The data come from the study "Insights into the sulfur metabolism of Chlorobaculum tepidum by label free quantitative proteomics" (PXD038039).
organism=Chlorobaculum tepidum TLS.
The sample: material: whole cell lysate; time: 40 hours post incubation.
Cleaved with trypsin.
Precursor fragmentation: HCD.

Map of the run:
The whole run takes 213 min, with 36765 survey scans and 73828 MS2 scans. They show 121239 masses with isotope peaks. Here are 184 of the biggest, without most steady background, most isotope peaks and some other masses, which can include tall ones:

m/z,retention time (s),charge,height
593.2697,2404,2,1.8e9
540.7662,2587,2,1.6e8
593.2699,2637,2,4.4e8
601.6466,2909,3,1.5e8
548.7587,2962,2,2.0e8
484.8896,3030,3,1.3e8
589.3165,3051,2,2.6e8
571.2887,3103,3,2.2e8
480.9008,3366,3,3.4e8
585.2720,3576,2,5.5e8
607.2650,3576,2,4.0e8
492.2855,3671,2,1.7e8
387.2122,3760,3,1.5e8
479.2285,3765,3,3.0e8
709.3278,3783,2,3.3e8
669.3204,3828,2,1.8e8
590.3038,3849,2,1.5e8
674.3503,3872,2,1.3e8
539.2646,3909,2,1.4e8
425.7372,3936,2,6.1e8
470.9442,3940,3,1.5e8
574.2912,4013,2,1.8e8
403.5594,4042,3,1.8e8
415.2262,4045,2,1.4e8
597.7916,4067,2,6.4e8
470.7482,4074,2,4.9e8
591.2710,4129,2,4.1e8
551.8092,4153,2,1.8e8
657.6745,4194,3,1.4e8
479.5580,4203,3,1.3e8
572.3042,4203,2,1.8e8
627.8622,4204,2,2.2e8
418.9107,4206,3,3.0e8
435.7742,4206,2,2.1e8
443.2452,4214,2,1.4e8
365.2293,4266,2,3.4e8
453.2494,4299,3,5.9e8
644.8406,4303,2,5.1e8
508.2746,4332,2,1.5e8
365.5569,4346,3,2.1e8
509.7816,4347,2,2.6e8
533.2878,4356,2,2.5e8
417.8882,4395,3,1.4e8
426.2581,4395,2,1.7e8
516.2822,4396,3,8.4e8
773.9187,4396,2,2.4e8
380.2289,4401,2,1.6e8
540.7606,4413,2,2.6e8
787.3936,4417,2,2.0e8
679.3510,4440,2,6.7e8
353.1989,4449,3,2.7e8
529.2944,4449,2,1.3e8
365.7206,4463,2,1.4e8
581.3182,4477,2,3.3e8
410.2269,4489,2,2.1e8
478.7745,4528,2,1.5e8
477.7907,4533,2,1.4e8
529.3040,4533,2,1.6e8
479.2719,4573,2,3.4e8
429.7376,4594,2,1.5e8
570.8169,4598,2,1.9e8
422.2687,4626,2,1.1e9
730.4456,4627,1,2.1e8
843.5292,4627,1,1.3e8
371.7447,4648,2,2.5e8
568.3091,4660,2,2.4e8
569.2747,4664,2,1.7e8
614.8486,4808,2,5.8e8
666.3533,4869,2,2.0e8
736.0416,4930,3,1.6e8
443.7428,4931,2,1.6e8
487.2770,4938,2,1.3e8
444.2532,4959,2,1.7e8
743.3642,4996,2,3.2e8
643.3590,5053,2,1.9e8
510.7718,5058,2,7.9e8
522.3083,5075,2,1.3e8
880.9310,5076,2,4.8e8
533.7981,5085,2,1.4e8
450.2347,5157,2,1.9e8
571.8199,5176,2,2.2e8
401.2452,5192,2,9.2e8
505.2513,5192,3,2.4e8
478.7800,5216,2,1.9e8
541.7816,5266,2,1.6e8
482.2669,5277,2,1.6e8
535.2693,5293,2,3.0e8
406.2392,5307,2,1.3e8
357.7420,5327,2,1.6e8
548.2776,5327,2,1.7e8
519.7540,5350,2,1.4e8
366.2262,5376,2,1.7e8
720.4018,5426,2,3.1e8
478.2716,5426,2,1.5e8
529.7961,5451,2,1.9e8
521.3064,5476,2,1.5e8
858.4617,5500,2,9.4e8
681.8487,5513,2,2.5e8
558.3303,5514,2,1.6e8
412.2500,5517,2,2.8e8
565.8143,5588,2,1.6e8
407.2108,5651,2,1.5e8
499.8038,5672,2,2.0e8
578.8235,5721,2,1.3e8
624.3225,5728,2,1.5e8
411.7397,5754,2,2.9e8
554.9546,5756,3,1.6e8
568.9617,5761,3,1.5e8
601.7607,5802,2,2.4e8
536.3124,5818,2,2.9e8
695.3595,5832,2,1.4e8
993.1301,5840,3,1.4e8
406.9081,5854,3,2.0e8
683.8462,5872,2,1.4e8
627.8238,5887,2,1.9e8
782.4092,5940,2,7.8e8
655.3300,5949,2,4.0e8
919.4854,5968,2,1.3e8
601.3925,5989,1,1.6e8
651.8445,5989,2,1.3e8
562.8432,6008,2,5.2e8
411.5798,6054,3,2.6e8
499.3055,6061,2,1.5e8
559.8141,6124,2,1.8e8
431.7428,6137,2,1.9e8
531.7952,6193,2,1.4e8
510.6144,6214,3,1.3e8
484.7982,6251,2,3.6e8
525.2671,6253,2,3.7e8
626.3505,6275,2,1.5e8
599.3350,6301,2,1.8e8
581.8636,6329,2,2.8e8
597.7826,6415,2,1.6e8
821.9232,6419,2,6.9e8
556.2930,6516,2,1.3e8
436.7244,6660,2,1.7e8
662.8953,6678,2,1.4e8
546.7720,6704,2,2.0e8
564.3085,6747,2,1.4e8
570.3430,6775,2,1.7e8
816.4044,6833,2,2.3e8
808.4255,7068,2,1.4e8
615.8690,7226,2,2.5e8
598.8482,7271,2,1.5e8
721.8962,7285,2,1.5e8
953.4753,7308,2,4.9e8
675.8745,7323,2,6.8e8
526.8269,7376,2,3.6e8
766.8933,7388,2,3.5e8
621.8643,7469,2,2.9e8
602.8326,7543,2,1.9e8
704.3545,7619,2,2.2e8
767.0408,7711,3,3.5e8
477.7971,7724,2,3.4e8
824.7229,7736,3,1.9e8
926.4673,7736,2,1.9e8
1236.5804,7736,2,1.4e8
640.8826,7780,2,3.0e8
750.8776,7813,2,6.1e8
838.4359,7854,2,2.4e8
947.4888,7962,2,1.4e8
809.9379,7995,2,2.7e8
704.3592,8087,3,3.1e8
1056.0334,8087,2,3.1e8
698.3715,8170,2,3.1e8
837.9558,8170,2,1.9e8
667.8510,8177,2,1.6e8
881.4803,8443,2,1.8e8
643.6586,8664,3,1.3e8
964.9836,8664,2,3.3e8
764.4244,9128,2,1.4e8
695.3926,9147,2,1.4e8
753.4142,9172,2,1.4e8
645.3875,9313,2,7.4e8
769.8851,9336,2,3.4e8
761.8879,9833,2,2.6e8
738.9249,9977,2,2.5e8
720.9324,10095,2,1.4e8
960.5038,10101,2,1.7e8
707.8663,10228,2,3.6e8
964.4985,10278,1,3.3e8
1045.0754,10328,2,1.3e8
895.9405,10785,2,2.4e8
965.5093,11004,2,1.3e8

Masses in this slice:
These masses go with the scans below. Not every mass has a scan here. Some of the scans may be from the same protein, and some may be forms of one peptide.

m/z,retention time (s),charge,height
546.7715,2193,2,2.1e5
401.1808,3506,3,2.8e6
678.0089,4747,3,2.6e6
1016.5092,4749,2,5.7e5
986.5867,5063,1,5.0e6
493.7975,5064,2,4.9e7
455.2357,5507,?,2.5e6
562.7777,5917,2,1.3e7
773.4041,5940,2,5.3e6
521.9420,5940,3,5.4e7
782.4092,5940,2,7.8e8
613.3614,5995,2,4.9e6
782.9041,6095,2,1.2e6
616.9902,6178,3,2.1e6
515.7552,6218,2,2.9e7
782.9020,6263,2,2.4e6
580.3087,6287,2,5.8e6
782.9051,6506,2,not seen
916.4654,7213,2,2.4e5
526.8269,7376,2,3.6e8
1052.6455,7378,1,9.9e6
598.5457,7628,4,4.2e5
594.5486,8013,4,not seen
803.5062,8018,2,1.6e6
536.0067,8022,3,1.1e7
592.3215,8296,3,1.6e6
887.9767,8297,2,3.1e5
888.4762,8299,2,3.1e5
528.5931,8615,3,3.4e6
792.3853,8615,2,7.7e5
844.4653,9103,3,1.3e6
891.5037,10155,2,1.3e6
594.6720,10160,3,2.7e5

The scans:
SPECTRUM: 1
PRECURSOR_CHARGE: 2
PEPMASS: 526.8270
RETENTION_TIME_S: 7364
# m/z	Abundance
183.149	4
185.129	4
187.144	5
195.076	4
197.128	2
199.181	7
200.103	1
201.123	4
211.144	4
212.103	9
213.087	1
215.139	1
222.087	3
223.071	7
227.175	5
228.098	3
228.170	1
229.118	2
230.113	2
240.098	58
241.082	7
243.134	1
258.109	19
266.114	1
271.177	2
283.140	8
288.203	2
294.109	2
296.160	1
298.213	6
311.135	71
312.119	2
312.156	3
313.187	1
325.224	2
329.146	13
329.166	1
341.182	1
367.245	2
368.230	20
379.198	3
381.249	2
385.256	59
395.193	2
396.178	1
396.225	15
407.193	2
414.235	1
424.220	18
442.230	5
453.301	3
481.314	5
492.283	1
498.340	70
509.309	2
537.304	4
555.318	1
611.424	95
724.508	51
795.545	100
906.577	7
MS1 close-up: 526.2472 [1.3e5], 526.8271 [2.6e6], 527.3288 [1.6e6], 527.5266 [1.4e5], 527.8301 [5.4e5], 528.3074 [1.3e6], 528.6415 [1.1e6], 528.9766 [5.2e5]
Ranking:
1. EQALIIPIR: 0.99
Source protein: Outer membrane protein OmpH (ompH, Q8KFR8)
Identified fragments:
183.15	int IP-CO
185.13	int AL
199.18	int LI-CO
200.10	int QA
211.14	int IP
227.18	int LI
230.11	a2
240.10	b2-H2O
241.08	b2-NH3
258.11	b2
271.18	y2-NH3
288.20	y2
298.21	int ALI
311.14	b3-H2O
312.12	b3-NH3
313.19	int QAL
329.15	b3
367.25	y3-H2O
368.23	y3-NH3
385.26	y3
414.24	a4
424.22	b4-H2O
442.23	b4
481.31	y4-NH3
498.34	y4
537.30	b5-H2O
555.32	b5
611.42	y5
724.51	y6
795.55	y7
906.58	y8-NH3

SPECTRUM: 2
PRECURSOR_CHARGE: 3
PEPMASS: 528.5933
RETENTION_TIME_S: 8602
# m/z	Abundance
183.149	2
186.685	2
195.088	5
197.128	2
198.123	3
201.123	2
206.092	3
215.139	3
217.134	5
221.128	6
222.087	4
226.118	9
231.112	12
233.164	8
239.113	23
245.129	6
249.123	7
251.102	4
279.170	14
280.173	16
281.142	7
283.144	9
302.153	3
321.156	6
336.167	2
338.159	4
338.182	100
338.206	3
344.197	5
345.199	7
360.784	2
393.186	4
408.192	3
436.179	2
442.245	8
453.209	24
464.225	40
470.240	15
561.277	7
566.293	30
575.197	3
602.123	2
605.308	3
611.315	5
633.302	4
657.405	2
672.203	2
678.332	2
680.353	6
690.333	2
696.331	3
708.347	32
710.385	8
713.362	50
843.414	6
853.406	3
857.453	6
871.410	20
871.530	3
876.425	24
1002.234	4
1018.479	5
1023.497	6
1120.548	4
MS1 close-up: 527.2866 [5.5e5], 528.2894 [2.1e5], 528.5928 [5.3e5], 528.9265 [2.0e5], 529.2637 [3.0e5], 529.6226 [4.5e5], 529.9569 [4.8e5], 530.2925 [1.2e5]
Ranking:
1. THPGAPFYFLDYR: 0.99
Source protein: Uncharacterized protein (CT0909, Q8KDY5)
Identified fragments:
217.13	int PF-CO
226.12	int PGA
239.11	b2
245.13	int PF
281.14	b6++
321.16	y2-NH3
336.17	b3
338.18	y2
393.19	b4
408.19	int PFY
436.18	y3-NH3
453.21	y3
464.23	b5
470.24	int PGAPF
561.28	b6
566.29	y4
633.30	int PGAPFY
680.35	a7
690.33	b7-H2O
696.33	y5-NH3
708.35	b7
713.36	y5
843.41	a8
853.41	b8-H2O
871.41	b8
876.43	y6
1018.48	b9
1023.50	y7
1120.55	y8

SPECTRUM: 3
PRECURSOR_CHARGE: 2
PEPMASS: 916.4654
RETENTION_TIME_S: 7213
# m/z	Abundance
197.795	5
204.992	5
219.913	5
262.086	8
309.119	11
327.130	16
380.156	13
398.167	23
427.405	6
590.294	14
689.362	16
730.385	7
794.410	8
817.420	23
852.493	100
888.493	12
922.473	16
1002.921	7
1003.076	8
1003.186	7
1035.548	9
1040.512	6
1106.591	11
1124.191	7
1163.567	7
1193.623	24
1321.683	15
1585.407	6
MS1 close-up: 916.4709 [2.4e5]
Ranking:
1. (pyro)-QQSALQSAIQAYQKER: 0.99
Source protein: Outer membrane protein OmpH (ompH, Q8KFR8)
Identified fragments:
309.12	b3-H2O
327.13	b3
380.16	b4-H2O
398.17	b4
794.41	y6
922.47	y7
1035.55	y8
1106.59	y9
1193.62	y10
1321.68	y11

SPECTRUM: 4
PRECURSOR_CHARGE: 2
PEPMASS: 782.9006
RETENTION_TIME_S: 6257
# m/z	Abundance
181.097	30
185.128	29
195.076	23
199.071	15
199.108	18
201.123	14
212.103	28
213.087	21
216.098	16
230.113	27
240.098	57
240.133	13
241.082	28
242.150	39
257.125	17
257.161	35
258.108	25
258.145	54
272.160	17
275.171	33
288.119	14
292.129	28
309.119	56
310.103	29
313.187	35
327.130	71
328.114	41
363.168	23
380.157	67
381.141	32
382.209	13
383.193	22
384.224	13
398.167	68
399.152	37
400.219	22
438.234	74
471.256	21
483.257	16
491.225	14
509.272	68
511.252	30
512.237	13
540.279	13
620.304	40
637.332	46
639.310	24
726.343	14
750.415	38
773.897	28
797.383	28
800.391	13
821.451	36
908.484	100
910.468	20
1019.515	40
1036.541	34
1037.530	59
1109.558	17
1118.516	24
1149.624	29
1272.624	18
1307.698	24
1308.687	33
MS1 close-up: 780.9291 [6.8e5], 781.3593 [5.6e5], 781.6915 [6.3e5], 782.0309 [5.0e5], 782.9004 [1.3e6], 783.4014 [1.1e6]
Ranking:
1. QQ(deam)SALQSAIQAYQK: 0.98
Source protein: Outer membrane protein OmpH (ompH, Q8KFR8)
Identified fragments:
185.13	int AL
216.10	int QS
230.11	a2
240.10	b2-H2O
241.08	b2-NH3
242.15	int LQ
257.16	y2-H2O
258.11	b2
258.15	y2-NH3
272.16	int SAL
275.17	y2
288.12	int Q(deam)SA
292.13	int YQ
313.19	int ALQ
327.13	b3-H2O
328.11	b3-NH3
363.17	int QAY
384.22	int AIQA
398.17	b4-H2O
399.15	b4-NH3
400.22	int SALQ
438.23	y3
491.23	int QAYQ
509.27	y4
511.25	b5-H2O
512.24	b5-NH3
620.30	y5-NH3
637.33	y5
639.31	b6-H2O
726.34	b7-H2O
750.42	y6
773.90	prec-H2O++
797.38	b8-H2O
821.45	y7
908.48	y8
910.47	b9-H2O
1019.52	y9-NH3
1036.54	y9
1109.56	b11-H2O
1149.62	y10
1272.62	b12-H2O
1307.70	y12

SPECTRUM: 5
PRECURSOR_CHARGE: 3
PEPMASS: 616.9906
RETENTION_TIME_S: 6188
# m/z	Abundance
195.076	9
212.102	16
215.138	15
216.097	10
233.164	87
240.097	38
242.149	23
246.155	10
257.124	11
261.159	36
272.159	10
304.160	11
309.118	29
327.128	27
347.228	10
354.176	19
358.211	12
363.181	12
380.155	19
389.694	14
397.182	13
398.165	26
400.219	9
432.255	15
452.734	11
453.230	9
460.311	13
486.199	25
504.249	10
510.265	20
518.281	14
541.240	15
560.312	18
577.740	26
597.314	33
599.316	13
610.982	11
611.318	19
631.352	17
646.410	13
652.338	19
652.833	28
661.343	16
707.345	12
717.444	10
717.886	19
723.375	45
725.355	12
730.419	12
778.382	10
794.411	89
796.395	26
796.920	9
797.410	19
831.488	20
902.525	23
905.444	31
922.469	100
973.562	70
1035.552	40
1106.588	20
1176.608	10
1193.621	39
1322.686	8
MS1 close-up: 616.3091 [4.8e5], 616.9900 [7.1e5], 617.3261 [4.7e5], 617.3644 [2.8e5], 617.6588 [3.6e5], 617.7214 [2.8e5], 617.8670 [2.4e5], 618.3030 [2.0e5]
Relative to scan 3, this peptide measures about 17.03 Da heavier. The peaks in common include that scan's y6, y7, y8, y9 and y10.
Ranking:
1. QQSALQSAIQAYQKER: 0.99
Source protein: Outer membrane protein OmpH (ompH, Q8KFR8)
Identified fragments:
216.10	int QS
240.10	b2-NH3
242.15	int LQ
257.12	b2
272.16	int SAL
304.16	y2
327.13	b3-NH3
397.18	b4-H2O
398.17	b4-NH3
400.22	int QSAL
432.26	y3
452.73	y7-H2O++
510.27	b5-H2O
518.28	y8++
560.31	y4
597.31	y10++
610.98	prec-H2O+++
611.32	prec-NH3+++
652.34	y11-H2O++
652.83	y11-NH3++
661.34	y11++
717.89	y12++
723.38	y5
725.36	b7-H2O
794.41	y6
796.40	b8-H2O
796.92	y14++
905.44	y7-NH3
922.47	y7
1035.55	y8
1106.59	y9
1193.62	y10

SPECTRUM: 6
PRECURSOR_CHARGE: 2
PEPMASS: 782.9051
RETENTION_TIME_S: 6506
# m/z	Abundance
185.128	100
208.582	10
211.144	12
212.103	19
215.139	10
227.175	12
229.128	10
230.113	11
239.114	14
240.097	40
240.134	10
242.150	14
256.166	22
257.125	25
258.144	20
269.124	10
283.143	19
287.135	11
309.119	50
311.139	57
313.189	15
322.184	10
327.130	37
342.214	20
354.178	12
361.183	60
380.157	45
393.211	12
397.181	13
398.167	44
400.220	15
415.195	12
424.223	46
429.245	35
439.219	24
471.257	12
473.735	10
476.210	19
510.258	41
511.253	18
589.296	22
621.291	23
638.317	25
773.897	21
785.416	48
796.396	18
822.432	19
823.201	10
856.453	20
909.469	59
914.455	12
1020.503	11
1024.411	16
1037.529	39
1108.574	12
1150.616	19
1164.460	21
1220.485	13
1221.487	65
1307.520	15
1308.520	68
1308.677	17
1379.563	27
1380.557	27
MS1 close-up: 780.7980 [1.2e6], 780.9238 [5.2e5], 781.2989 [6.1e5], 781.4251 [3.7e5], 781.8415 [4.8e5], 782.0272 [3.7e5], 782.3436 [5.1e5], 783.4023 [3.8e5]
Against scan 5, this peptide measures about 284.15 Da lighter. Recurring here: that scan's b2. Moved by the same mass: scan 5's y5 to 439.22 (y3 here), y6 to 510.26 (y4 here), y7 to 638.32 (y5 here), y9 to 822.43 (y7 here), y10 to 909.47 (y8 here).
Ranking:
1. QQSALQSAIQAYQ(deam)K: 0.98
Source protein: Outer membrane protein OmpH (ompH, Q8KFR8)
Identified fragments:
229.13	a2
239.11	b2-H2O
240.10	b2-NH3
257.13	b2
258.14	y2-H2O
269.12	int QSA-H2O
287.14	int QSA
313.19	int ALQ
327.13	b3-NH3
397.18	b4-H2O
398.17	b4-NH3
400.22	int QSAL
415.20	b4
439.22	y3
510.26	y4
511.25	b5-NH3
621.29	y5-NH3
638.32	y5
773.90	prec-H2O++
796.40	b8-H2O
822.43	y7
909.47	y8
1020.50	y9-NH3
1037.53	y9
1108.57	b11-H2O
1150.62	y10
1308.68	y12

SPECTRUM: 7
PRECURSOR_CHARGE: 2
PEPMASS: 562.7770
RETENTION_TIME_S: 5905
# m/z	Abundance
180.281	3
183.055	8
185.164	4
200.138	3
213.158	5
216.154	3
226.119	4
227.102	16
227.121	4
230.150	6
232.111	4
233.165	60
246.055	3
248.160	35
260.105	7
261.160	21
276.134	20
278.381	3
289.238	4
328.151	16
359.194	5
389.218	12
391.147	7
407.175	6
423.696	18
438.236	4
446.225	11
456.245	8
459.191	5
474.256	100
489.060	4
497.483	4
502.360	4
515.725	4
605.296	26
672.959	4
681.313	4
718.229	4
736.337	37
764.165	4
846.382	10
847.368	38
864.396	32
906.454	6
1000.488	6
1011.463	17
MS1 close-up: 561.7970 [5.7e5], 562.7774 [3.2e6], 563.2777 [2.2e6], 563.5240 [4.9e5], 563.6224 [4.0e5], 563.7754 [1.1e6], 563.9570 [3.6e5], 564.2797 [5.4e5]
Ranking:
1. IFQMMPETK: 0.99
Source protein: Outer membrane protein OmpH (ompH, Q8KFR8)
Identified fragments:
227.10	int PE
230.15	y2-H2O
232.11	int QM-CO
233.17	a2
248.16	y2
260.11	int QM
261.16	b2
276.13	int FQ
328.15	int PET
359.19	y3-H2O
389.22	b3
391.15	int QMM
407.18	int FQM
423.70	y7-H2O++
456.25	y4-H2O
459.19	int MPET
474.26	y4
605.30	y5
736.34	y6
846.38	y7-H2O
847.37	y7-NH3
864.40	y7
1011.46	y8

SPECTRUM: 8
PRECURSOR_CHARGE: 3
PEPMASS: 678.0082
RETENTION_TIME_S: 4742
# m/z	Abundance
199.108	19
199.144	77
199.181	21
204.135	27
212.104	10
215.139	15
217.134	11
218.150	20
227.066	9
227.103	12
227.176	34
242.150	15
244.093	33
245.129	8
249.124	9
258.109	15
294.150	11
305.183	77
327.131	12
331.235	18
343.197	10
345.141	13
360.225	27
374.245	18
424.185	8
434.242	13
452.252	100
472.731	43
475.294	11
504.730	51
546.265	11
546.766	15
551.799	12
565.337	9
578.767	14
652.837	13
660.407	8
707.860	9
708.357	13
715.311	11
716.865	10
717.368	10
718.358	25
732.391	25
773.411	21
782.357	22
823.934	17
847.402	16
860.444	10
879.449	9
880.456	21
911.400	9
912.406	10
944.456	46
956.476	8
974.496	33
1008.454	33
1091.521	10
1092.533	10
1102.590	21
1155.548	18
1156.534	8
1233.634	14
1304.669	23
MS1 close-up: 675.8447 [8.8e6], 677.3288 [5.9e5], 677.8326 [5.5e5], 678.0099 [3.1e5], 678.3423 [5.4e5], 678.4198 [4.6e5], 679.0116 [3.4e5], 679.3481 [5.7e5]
Ranking:
1. AADQTLQAMKNQSNAELAK: 0.99
Source protein: Outer membrane protein OmpH (ompH, Q8KFR8)
Identified fragments:
218.15	y2
258.11	b3
327.13	int DQT-H2O
331.24	y3
343.20	int QTL
345.14	int DQT
551.80	y10++
652.84	y12++
707.86	y13-H2O++
708.36	y13-NH3++
716.87	y13++
717.37	y13++ M+1
732.39	y7
773.41	y14++
823.93	y15++
860.44	y8
879.45	y16-NH3++
956.48	y9-H2O
974.50	y9
1102.59	y10
1155.55	b11-NH3
1233.63	y11
1304.67	y12

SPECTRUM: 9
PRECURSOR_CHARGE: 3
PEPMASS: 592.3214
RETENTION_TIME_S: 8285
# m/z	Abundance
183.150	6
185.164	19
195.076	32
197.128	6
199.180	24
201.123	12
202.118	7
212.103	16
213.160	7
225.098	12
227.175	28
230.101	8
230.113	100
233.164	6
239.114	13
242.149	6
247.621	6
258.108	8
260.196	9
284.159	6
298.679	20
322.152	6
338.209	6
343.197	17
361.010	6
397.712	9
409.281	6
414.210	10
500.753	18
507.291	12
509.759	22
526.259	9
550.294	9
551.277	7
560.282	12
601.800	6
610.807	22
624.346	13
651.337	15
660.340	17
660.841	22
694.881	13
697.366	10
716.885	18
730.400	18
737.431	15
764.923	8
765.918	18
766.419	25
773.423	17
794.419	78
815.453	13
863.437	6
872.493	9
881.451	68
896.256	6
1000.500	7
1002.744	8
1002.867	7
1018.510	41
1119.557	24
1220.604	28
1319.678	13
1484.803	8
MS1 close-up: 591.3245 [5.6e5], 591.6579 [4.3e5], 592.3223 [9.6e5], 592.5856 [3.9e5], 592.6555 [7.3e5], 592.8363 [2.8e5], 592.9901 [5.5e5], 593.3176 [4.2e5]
Ranking:
1. TQLIVTTHSPFFIDR: 0.99
Source protein: Uncharacterized protein (CT0909, Q8KDY5)
Identified fragments:
185.16	int IV-CO
199.18	int LI-CO
201.12	int VT
202.12	y3++
212.10	b2-H2O
213.16	int IV
225.10	int HS
227.18	int LI
230.11	b2
239.11	int TH
242.15	int QL
322.15	int HSP
343.20	b3
397.71	y6++
500.75	y8-H2O++
509.76	y8++
550.29	y4
551.28	y9-H2O++
560.28	y9++
601.80	y10-H2O++
610.81	y10++
651.34	y11-H2O++
660.34	y11++
660.84	y11++ M+1
697.37	y5
716.89	y12++
773.42	y13++
794.42	y6
863.44	y7-H2O
881.45	y7
1000.50	y8-H2O
1018.51	y8
1119.56	y9
1220.60	y10
1319.68	y11

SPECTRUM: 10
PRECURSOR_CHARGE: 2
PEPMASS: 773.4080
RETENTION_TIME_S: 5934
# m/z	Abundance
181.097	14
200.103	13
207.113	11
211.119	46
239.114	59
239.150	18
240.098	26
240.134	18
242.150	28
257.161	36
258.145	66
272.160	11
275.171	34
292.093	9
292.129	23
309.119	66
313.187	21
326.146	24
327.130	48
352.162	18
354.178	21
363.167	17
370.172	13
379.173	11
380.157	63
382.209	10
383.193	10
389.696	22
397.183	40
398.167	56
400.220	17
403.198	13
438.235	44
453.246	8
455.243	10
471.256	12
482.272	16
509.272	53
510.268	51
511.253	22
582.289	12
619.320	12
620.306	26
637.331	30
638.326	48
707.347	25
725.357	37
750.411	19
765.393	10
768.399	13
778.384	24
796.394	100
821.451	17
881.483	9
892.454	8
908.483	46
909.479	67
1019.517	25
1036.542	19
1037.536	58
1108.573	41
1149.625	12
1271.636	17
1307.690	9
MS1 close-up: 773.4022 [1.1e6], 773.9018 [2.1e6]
Relative to scan 4, this peptide measures about 18.99 Da lighter. Shared peaks include that scan's y3, y4, y5, y6, y7, y8, y9 and y10.
Ranking:
1. QQS(-h2o)ALQSAIQAYQK: 0.85
Source protein: Outer membrane protein OmpH (ompH, Q8KFR8)
Identified fragments:
200.10	int QA
239.11	b2-H2O
240.10	b2-NH3
242.15	int LQ
257.16	y2-H2O
258.15	y2-NH3
272.16	int SAI
275.17	y2
292.13	int YQ
309.12	b3-NH3
313.19	int ALQ
326.15	b3
363.17	int QAY
379.17	b4-H2O
380.16	b4-NH3
382.21	int QS(-h2o)AL
397.18	b4
400.22	int ALQS
438.24	y3
482.27	a5
509.27	y4
510.27	b5
637.33	y5
638.33	b6
707.35	b7-H2O
725.36	b7
750.41	y6
768.40	a8
778.38	b8-H2O
796.39	b8
821.45	y7
881.48	a9
892.45	b9-NH3
908.48	y8
909.48	b9
1036.54	y9
1037.54	b10
1108.57	b11
1149.63	y10
1271.64	b12

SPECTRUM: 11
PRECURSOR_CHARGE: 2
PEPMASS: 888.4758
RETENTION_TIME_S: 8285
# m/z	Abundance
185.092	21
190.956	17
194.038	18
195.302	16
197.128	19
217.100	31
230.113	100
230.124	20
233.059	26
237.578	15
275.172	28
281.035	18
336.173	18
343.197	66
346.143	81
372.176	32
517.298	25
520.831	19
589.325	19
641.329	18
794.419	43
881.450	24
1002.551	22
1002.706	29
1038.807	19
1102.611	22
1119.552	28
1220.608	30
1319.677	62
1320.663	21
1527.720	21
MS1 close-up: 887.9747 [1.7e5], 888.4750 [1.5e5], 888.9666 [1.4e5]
Ranking:
1. TQLIVTTHSPFFIDR with an M+1 precursor: 0.99
Source protein: Uncharacterized protein (CT0909, Q8KDY5)
Identified fragments:
230.11	b2
343.20	b3
794.42	y6
881.45	y7
1119.55	y9
1220.61	y10
1319.68	y11

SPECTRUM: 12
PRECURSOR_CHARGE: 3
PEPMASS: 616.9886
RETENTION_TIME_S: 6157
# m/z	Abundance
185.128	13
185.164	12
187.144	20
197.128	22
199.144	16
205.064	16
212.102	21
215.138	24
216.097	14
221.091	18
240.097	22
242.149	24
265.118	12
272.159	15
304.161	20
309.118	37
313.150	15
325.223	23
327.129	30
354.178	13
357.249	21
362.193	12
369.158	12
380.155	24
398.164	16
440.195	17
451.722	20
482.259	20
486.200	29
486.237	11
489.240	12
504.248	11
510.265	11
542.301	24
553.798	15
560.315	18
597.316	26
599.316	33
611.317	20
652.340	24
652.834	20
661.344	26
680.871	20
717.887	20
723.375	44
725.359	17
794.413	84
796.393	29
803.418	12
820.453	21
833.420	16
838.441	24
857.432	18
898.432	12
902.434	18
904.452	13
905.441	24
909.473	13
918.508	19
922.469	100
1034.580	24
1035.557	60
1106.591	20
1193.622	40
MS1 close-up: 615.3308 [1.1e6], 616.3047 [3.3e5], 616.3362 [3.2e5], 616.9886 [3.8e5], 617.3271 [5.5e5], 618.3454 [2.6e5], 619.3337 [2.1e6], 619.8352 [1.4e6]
Same precursor as scan 5. The peaks in common include that scan's y6, y7, y8, y9, y10, y10++, y11++ and y12++.
Ranking:
1. QQSALQSAIQAYQKER: 0.99
Source protein: Outer membrane protein OmpH (ompH, Q8KFR8)
Identified fragments:
185.13	int AL
216.10	int QS
240.10	b2-NH3
242.15	int LQ
272.16	int SAL
304.16	y2
327.13	b3-NH3
362.19	y5++
398.16	b4-NH3
510.27	b5-H2O
542.30	y4-H2O
553.80	y9++
560.32	y4
597.32	y10++
611.32	prec-NH3+++
652.34	y11-H2O++
652.83	y11-NH3++
661.34	y11++
717.89	y12++
723.38	y5
725.36	b7-H2O
794.41	y6
796.39	b8-H2O
904.45	y7-H2O
905.44	y7-NH3
909.47	b9-H2O
922.47	y7
1035.56	y8
1106.59	y9
1193.62	y10

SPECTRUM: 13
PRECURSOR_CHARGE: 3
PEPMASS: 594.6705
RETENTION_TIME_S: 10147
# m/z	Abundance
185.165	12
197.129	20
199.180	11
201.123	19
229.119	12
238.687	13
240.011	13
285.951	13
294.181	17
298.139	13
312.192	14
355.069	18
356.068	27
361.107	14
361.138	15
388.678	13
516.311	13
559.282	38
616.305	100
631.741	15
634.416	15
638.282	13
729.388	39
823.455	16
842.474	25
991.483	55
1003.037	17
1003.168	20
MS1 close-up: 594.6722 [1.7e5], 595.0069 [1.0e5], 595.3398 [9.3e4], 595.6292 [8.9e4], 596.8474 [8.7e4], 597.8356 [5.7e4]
Ranking:
1. LDSITPLTVLLGPNGSGK: 0.90
Source protein: Uncharacterized protein (CT0909, Q8KDY5)
Identified fragments:
201.12	a2
229.12	b2
294.18	int ITP-H2O
298.14	b3-H2O
312.19	int ITP
559.28	y6
616.31	y7
729.39	y8
823.46	b8-H2O
842.47	y9

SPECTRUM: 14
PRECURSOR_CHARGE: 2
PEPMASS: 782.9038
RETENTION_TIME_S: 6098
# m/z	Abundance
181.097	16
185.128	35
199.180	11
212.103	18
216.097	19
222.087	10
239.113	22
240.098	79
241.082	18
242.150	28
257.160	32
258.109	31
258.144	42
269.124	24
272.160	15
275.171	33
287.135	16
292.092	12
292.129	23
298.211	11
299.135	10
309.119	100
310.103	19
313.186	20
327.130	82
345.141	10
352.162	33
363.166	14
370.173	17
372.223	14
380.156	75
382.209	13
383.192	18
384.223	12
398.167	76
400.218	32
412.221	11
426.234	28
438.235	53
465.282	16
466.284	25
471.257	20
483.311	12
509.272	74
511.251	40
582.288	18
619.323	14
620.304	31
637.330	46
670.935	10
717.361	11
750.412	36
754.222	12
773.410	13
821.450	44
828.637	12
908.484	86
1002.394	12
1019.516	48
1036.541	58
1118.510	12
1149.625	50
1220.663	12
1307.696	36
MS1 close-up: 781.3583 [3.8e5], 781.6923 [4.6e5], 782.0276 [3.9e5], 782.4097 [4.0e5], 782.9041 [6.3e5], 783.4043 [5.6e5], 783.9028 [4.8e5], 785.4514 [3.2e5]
The same precursor as scan 4, but 3 min earlier. A modification may sit on another residue here, which would move the fragments between the two sites. Recurring here: that scan's y4, y5, y6, y7, y8, y9, y10 and y12.
Ranking:
1. Q(deam)QSALQSAIQAYQK: 0.95
Source protein: Outer membrane protein OmpH (ompH, Q8KFR8)
Identified fragments:
185.13	int AL
216.10	int QS
240.10	b2-H2O
241.08	b2-NH3
242.15	int LQ
257.16	y2-H2O
258.11	b2
258.14	y2-NH3
269.12	int QSA-H2O
272.16	int SAL
275.17	y2
287.14	int QSA
292.13	int YQ
313.19	int ALQ
327.13	b3-H2O
345.14	b3
363.17	int QAY
384.22	int AIQA
398.17	b4-H2O
400.22	int QSAL
438.24	y3
509.27	y4
511.25	b5-H2O
620.30	y5-NH3
637.33	y5
750.41	y6
821.45	y7
908.48	y8
1019.52	y9-NH3
1036.54	y9
1149.63	y10
1220.66	y11
1307.70	y12

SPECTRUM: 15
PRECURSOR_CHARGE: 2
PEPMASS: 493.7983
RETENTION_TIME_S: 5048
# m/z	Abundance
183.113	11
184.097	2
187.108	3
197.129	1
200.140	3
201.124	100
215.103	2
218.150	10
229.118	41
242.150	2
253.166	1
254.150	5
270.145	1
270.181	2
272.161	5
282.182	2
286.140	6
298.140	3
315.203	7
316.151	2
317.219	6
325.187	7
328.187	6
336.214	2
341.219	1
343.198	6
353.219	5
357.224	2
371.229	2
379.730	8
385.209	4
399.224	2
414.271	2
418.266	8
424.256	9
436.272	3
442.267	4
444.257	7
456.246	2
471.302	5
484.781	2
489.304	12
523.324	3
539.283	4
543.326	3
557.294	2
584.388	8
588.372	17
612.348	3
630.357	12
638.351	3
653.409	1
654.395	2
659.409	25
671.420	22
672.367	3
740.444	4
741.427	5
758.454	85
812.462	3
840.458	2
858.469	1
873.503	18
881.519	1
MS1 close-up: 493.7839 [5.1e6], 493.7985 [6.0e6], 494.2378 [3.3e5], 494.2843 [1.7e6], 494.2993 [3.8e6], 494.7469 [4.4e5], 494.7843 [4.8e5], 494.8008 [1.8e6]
Ranking:
1. IDVAVATVAK: 0.99
Source protein: Outer membrane protein OmpH (ompH, Q8KFR8)
Identified fragments:
187.11	int DV-CO
200.14	y2-H2O
201.12	a2
215.10	int DV
218.15	y2
229.12	b2
242.15	int AVA
254.15	int VAT-H2O
270.18	int VAV
272.16	int VAT
286.14	int DVA
317.22	y3
328.19	b3
341.22	int VAVA
343.20	int AVAT
371.23	y8-NH3++
385.21	int DVAV
399.22	b4
418.27	y4
489.30	y5
588.37	y6
659.41	y7
873.50	y9
Likely also present: DLSSLRPAK (2+, m/z 493.79): y3 315.20, b3 316.15, y4 471.30, y5 584.39, y6 671.42, b6 672.37, y7 758.45, b8 840.46

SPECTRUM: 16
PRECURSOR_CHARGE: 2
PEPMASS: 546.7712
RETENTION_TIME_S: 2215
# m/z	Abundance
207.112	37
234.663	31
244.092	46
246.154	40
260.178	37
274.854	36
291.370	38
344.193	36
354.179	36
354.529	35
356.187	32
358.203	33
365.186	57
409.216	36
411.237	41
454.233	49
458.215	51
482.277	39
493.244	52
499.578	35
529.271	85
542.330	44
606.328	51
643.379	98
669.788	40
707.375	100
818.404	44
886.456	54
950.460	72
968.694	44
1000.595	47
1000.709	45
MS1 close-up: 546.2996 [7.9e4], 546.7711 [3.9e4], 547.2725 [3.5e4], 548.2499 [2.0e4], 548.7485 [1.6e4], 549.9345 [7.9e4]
Ranking:
1. AADQTLQAM(ox)K: 0.99
Source protein: Outer membrane protein OmpH (ompH, Q8KFR8)
Identified fragments:
365.19	y3
409.22	y7-H2O++
493.24	y4
542.33	y5-CH4SO
606.33	y5
643.38	y6-CH4SO
707.38	y6
818.40	y7-NH3
950.46	y8

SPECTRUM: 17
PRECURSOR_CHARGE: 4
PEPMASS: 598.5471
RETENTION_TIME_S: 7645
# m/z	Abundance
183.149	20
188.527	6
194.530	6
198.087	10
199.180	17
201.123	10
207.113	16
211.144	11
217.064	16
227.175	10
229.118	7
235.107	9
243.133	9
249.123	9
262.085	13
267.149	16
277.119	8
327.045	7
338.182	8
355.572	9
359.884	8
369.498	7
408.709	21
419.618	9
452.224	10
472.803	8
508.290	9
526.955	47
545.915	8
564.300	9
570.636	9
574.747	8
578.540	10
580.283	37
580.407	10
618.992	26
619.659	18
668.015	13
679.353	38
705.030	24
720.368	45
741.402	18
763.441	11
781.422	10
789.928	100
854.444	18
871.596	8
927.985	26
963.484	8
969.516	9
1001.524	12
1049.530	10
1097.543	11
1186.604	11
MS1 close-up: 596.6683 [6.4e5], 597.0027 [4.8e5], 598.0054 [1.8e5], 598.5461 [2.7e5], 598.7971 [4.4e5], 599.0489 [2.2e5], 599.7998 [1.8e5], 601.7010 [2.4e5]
Ranking:
1. M(ox)NQFFEPPRVEALHVQNYR: 0.99
Source protein: Uncharacterized protein (CT0909, Q8KDY5)
Identified fragments:
198.09	b2-CH4SO
201.12	int VE-CO
229.12	int VE
249.12	int FE-CO
262.09	b2
277.12	int FE
338.18	y2
408.71	y6++
452.22	y3
526.96	y13+++
580.28	y4
618.99	y15+++
668.02	y16+++
679.35	y5
741.40	y12++
781.42	y13-NH3++
789.93	y13++
854.44	y14++
927.99	y15++
1001.52	y16++

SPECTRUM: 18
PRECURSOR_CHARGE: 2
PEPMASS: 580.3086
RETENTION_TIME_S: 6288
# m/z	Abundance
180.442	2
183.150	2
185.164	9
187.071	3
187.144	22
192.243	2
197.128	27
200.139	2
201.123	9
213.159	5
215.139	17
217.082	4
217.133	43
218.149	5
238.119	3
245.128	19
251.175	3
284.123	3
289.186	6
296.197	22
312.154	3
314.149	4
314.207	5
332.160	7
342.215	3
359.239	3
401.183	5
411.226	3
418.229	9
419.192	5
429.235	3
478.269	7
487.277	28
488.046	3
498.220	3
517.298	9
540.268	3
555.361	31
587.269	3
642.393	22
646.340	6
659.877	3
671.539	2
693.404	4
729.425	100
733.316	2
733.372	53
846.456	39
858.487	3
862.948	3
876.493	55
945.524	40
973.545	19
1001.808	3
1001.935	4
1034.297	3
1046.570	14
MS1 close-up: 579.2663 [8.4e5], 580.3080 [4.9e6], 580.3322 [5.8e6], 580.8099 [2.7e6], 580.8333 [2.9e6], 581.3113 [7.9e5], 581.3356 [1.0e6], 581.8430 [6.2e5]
Ranking:
1. DAPFSSPVLAR: 0.99
Source protein: Uncharacterized protein (CT0909, Q8KDY5)
Identified fragments:
187.07	b2
284.12	b3
314.15	int PFS-H2O
332.16	int PFS
342.22	y3-NH3
359.24	y3
419.19	int PFSS
478.27	y9-H2O++
487.28	y9++
555.36	y5
642.39	y6
729.43	y7
858.49	y8-H2O
876.49	y8
973.55	y9
Likely also present: ITVLSEVEAAK (2+, m/z 580.33): b2 215.14, y2 218.15, y3 289.19, b3 314.21, y4 418.23, y5 517.30, y6 646.34, y7 733.37, y8 846.46, y9 945.52, y10 1046.57

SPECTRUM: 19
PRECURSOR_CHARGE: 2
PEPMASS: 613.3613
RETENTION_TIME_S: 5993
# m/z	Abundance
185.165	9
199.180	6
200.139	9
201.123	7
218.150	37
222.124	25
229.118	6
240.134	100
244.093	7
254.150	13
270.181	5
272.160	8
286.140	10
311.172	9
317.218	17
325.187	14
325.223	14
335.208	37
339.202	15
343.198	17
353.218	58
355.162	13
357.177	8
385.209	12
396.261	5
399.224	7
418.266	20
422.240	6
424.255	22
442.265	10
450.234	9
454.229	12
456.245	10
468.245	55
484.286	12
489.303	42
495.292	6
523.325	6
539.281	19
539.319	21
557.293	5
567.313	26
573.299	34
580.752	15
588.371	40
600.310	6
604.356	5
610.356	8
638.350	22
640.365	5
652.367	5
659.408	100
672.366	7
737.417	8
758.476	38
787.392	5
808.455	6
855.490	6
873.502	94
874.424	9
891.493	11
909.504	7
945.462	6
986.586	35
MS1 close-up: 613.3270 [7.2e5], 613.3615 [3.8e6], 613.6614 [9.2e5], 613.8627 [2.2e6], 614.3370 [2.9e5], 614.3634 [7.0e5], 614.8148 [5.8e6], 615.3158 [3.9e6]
Relative to scan 15, this peptide measures about 239.13 Da heavier. Recurring here: that scan's y2, y3, y4, y5, y6, y7 and y9. Moved by the same mass: that scan's b2 to 468.25 (b4 here), b3 to 567.31 (b5 here), b4 to 638.35 (b6 here).
Ranking:
1. (pyro)-QKIDVAVATVAK: 0.99
Source protein: Outer membrane protein OmpH (ompH, Q8KFR8)
Identified fragments:
200.14	y2-H2O
201.12	y2-NH3
218.15	y2
222.12	b2-H2O
229.12	int ID
240.13	b2
254.15	int VAT-H2O
270.18	int VAV
272.16	int VAT
286.14	int DVA
317.22	y3
325.22	a3
335.21	b3-H2O
343.20	int AVAT
353.22	b3
385.21	int DVAV
399.22	int IDVA
418.27	y4
450.23	b4-H2O
468.25	b4
489.30	y5
539.32	a5
567.31	b5
588.37	y6
604.36	prec-H2O++
610.36	a6
638.35	b6
659.41	y7
737.42	b7
758.48	y8
808.46	b8
855.49	y9-H2O
873.50	y9
891.49	b9-H2O
909.50	b9
986.59	y10

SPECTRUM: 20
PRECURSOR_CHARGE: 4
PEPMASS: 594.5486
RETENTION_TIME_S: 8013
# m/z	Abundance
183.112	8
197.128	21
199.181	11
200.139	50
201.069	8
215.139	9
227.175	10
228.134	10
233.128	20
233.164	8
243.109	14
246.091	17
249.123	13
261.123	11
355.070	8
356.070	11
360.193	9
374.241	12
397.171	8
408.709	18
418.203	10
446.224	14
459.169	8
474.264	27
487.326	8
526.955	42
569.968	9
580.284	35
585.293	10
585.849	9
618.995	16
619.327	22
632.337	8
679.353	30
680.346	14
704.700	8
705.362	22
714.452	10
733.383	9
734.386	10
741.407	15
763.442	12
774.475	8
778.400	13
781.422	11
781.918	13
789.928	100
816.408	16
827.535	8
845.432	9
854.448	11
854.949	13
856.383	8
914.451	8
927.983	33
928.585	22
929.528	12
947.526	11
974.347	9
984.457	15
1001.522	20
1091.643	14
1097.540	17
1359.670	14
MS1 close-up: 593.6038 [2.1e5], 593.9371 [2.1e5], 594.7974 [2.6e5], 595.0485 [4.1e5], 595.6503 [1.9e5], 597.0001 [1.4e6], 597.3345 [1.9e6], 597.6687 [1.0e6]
Compared with scan 17, this peptide measures about 15.99 Da lighter. The peaks in common include scan 17's y6++, y12++, y13++, y13+++, y14++, y15++, y15+++ and y16++. Moved by the same mass: scan 17's b2 to 246.09.
Ranking:
1. MNQFFEPPRVEALHVQNYR: 0.99
Source protein: Uncharacterized protein (CT0909, Q8KDY5)
Identified fragments:
246.09	b2
408.71	y6++
526.96	y13+++
569.97	y14+++
580.28	y4
619.00	y15+++
619.33	y15+++ M+1
679.35	y5
741.41	y12++
781.42	y13-NH3++
781.92	y13-NH3++ M+1
789.93	y13++
816.41	y6
854.45	y14++
854.95	y14++ M+1
927.98	y15++
1001.52	y16++
Likely also present: NIPVYVLNTWHPDSK (3+, m/z 594.98): b2 228.13, y4 446.22, y8 984.46, y9 1097.54, y11 1359.67

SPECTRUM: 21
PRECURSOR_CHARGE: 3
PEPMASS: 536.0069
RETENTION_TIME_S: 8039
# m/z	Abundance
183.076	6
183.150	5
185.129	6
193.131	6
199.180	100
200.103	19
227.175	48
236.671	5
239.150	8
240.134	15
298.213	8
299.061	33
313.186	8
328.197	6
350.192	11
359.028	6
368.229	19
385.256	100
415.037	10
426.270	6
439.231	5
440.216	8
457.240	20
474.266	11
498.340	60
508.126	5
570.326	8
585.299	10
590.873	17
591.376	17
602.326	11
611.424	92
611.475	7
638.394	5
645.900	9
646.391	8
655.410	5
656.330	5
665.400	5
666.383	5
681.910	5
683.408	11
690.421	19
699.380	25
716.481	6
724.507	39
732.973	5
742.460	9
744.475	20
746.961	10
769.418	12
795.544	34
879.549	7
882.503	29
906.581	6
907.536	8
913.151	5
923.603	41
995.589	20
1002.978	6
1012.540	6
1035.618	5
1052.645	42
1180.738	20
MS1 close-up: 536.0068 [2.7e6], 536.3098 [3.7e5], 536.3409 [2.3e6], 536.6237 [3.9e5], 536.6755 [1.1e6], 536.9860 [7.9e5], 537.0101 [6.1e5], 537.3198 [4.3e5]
Against scan 1, this peptide measures about 553.36 Da heavier. The peaks in common include that scan's y3, y4, y5, y6 and y7. Shifted by that mass: scan 1's b3 to 882.50 (b8 here), b4 to 995.59 (b9 here).
Ranking:
1. LLAQKEQALIIPIR: 0.99
Source protein: Outer membrane protein OmpH (ompH, Q8KFR8)
Identified fragments:
185.13	int LA
193.13	y3++
199.18	a2
200.10	int AQ
227.18	b2
298.21	b3
313.19	int LAQ
328.20	int AQK
368.23	y3-NH3
385.26	y3
426.27	b4
457.24	int AQKE
498.34	y4
590.87	y10++
591.38	y10++ M+1
611.42	y5
645.90	y11-H2O++
646.39	y11-NH3++
655.41	a6
665.40	b6-H2O
666.38	b6-NH3
681.91	y12-NH3++
683.41	b6
690.42	y12++
724.51	y6
746.96	y13++
795.54	y7
882.50	b8
906.58	y8-NH3
923.60	y8
995.59	b9
1035.62	y9-NH3
1052.65	y9
1180.74	y10

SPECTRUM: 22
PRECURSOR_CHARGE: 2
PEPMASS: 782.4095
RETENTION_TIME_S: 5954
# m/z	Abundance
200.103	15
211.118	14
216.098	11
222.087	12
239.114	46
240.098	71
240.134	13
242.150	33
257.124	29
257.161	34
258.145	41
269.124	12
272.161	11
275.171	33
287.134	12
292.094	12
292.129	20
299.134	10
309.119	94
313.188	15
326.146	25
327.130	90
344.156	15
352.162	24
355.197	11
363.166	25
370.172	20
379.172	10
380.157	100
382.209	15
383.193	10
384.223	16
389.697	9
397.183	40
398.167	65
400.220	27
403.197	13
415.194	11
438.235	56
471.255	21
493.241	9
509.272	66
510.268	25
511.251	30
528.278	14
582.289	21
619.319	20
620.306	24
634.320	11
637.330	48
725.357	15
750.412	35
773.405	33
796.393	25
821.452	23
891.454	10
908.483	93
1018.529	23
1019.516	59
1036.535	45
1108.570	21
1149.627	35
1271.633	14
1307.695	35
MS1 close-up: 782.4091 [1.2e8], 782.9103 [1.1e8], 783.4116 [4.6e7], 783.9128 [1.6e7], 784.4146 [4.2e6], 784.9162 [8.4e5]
Relative to scan 4, this peptide measures about 0.98 Da lighter. The peaks in common include that scan's y4, y5, y6, y7, y8, y9, y10 and y12. Shifted by that mass: scan 4's b2 to 257.12.
Ranking:
1. QQSALQSAIQAYQK: 0.99
Source protein: Outer membrane protein OmpH (ompH, Q8KFR8)
Identified fragments:
200.10	int QA
216.10	int QS
239.11	b2-H2O
240.10	b2-NH3
242.15	int LQ
257.12	b2
257.16	y2-H2O
258.15	y2-NH3
269.12	int QSA-H2O
272.16	int SAL
275.17	y2
287.13	int QSA
292.13	int YQ
313.19	int ALQ
326.15	b3-H2O
327.13	b3-NH3
344.16	b3
363.17	int QAY
384.22	int AIQA
397.18	b4-H2O
398.17	b4-NH3
400.22	int QSAL
415.19	b4
438.24	y3
509.27	y4
510.27	b5-H2O
511.25	b5-NH3
528.28	b5
620.31	y5-NH3
637.33	y5
725.36	b7-H2O
750.41	y6
773.41	prec-H2O++
796.39	b8-H2O
821.45	y7
891.45	y8-NH3
908.48	y8
1018.53	y9-H2O
1019.52	y9-NH3
1036.54	y9
1108.57	b11-H2O
1149.63	y10
1271.63	b12-H2O
1307.70	y12

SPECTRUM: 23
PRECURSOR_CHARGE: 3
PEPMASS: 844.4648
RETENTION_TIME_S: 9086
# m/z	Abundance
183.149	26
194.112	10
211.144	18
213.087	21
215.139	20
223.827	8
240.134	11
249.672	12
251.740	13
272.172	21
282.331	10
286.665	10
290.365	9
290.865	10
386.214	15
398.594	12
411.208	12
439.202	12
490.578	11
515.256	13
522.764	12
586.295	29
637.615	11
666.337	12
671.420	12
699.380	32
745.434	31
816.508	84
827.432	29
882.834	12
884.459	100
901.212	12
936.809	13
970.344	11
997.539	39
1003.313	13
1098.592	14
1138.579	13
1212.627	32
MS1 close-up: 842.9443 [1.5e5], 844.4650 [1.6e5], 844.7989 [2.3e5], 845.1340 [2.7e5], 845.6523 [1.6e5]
Ranking:
1. IEKPLSGPDVLAVNTLGQLAENPR: 0.90
Source protein: Uncharacterized protein (CT0909, Q8KDY5)
Identified fragments:
183.15	int PL-CO
211.14	int PL
213.09	int PD
215.14	a2
272.17	y2
386.21	y3
515.26	y4
586.30	y5
699.38	y6
827.43	y7
884.46	y8
997.54	y9
1098.59	y10
1212.63	y11

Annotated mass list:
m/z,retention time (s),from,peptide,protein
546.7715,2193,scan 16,AADQTLQAM(ox)K,ompH
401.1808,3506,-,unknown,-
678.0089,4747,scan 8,AADQTLQAMKNQSNAELAK,ompH
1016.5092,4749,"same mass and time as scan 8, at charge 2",AADQTLQAMKNQSNAELAK,ompH
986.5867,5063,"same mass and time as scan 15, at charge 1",IDVAVATVAK,ompH
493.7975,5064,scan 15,IDVAVATVAK,ompH
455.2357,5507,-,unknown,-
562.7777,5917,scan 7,IFQMMPETK,ompH
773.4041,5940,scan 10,QQS(-h2o)ALQSAIQAYQK,ompH
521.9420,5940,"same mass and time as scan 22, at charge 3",QQSALQSAIQAYQK,ompH
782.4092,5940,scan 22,QQSALQSAIQAYQK,ompH
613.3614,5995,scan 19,(pyro)-QKIDVAVATVAK,ompH
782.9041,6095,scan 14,Q(deam)QSALQSAIQAYQK,ompH
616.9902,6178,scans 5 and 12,QQSALQSAIQAYQKER,ompH
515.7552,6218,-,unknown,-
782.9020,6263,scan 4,QQ(deam)SALQSAIQAYQK,ompH
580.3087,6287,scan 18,DAPFSSPVLAR,Uncharacterized protein (Q8KDY5)
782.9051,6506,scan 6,QQSALQSAIQAYQ(deam)K,ompH
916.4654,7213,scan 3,(pyro)-QQSALQSAIQAYQKER,ompH
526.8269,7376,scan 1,EQALIIPIR,ompH
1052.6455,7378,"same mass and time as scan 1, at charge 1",EQALIIPIR,ompH
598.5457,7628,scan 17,M(ox)NQFFEPPRVEALHVQNYR,Uncharacterized protein (Q8KDY5)
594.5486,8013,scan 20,MNQFFEPPRVEALHVQNYR,Uncharacterized protein (Q8KDY5)
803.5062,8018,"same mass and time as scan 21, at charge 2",LLAQKEQALIIPIR,ompH
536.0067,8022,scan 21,LLAQKEQALIIPIR,ompH
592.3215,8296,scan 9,TQLIVTTHSPFFIDR,Uncharacterized protein (Q8KDY5)
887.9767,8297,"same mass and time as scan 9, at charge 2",TQLIVTTHSPFFIDR,Uncharacterized protein (Q8KDY5)
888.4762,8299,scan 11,TQLIVTTHSPFFIDR with an M+1 precursor,Uncharacterized protein (Q8KDY5)
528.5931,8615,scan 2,THPGAPFYFLDYR,Uncharacterized protein (Q8KDY5)
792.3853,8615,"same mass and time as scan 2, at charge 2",THPGAPFYFLDYR,Uncharacterized protein (Q8KDY5)
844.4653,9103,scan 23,IEKPLSGPDVLAVNTLGQLAENPR,Uncharacterized protein (Q8KDY5)
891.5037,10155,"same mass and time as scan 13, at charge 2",LDSITPLTVLLGPNGSGK,Uncharacterized protein (Q8KDY5)
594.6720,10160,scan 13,LDSITPLTVLLGPNGSGK,Uncharacterized protein (Q8KDY5)

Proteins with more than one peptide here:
- Scans 1, 3, 4, 5, 6, 7, 8, 10, 12, 14, 15, 16, 19, 21 and 22: 9 peptides of Outer membrane protein OmpH (ompH, Q8KFR8). These scans cover residues 55-98 and 125-150 of its 183 residues.
- Scans 2, 9, 11, 13, 17, 18, 20 and 23: 6 peptides of Uncharacterized protein (CT0909, Q8KDY5). These scans cover residues 2-20, 27-44, 124-136, 155-178, 266-276 and 329-343 of its 402 residues.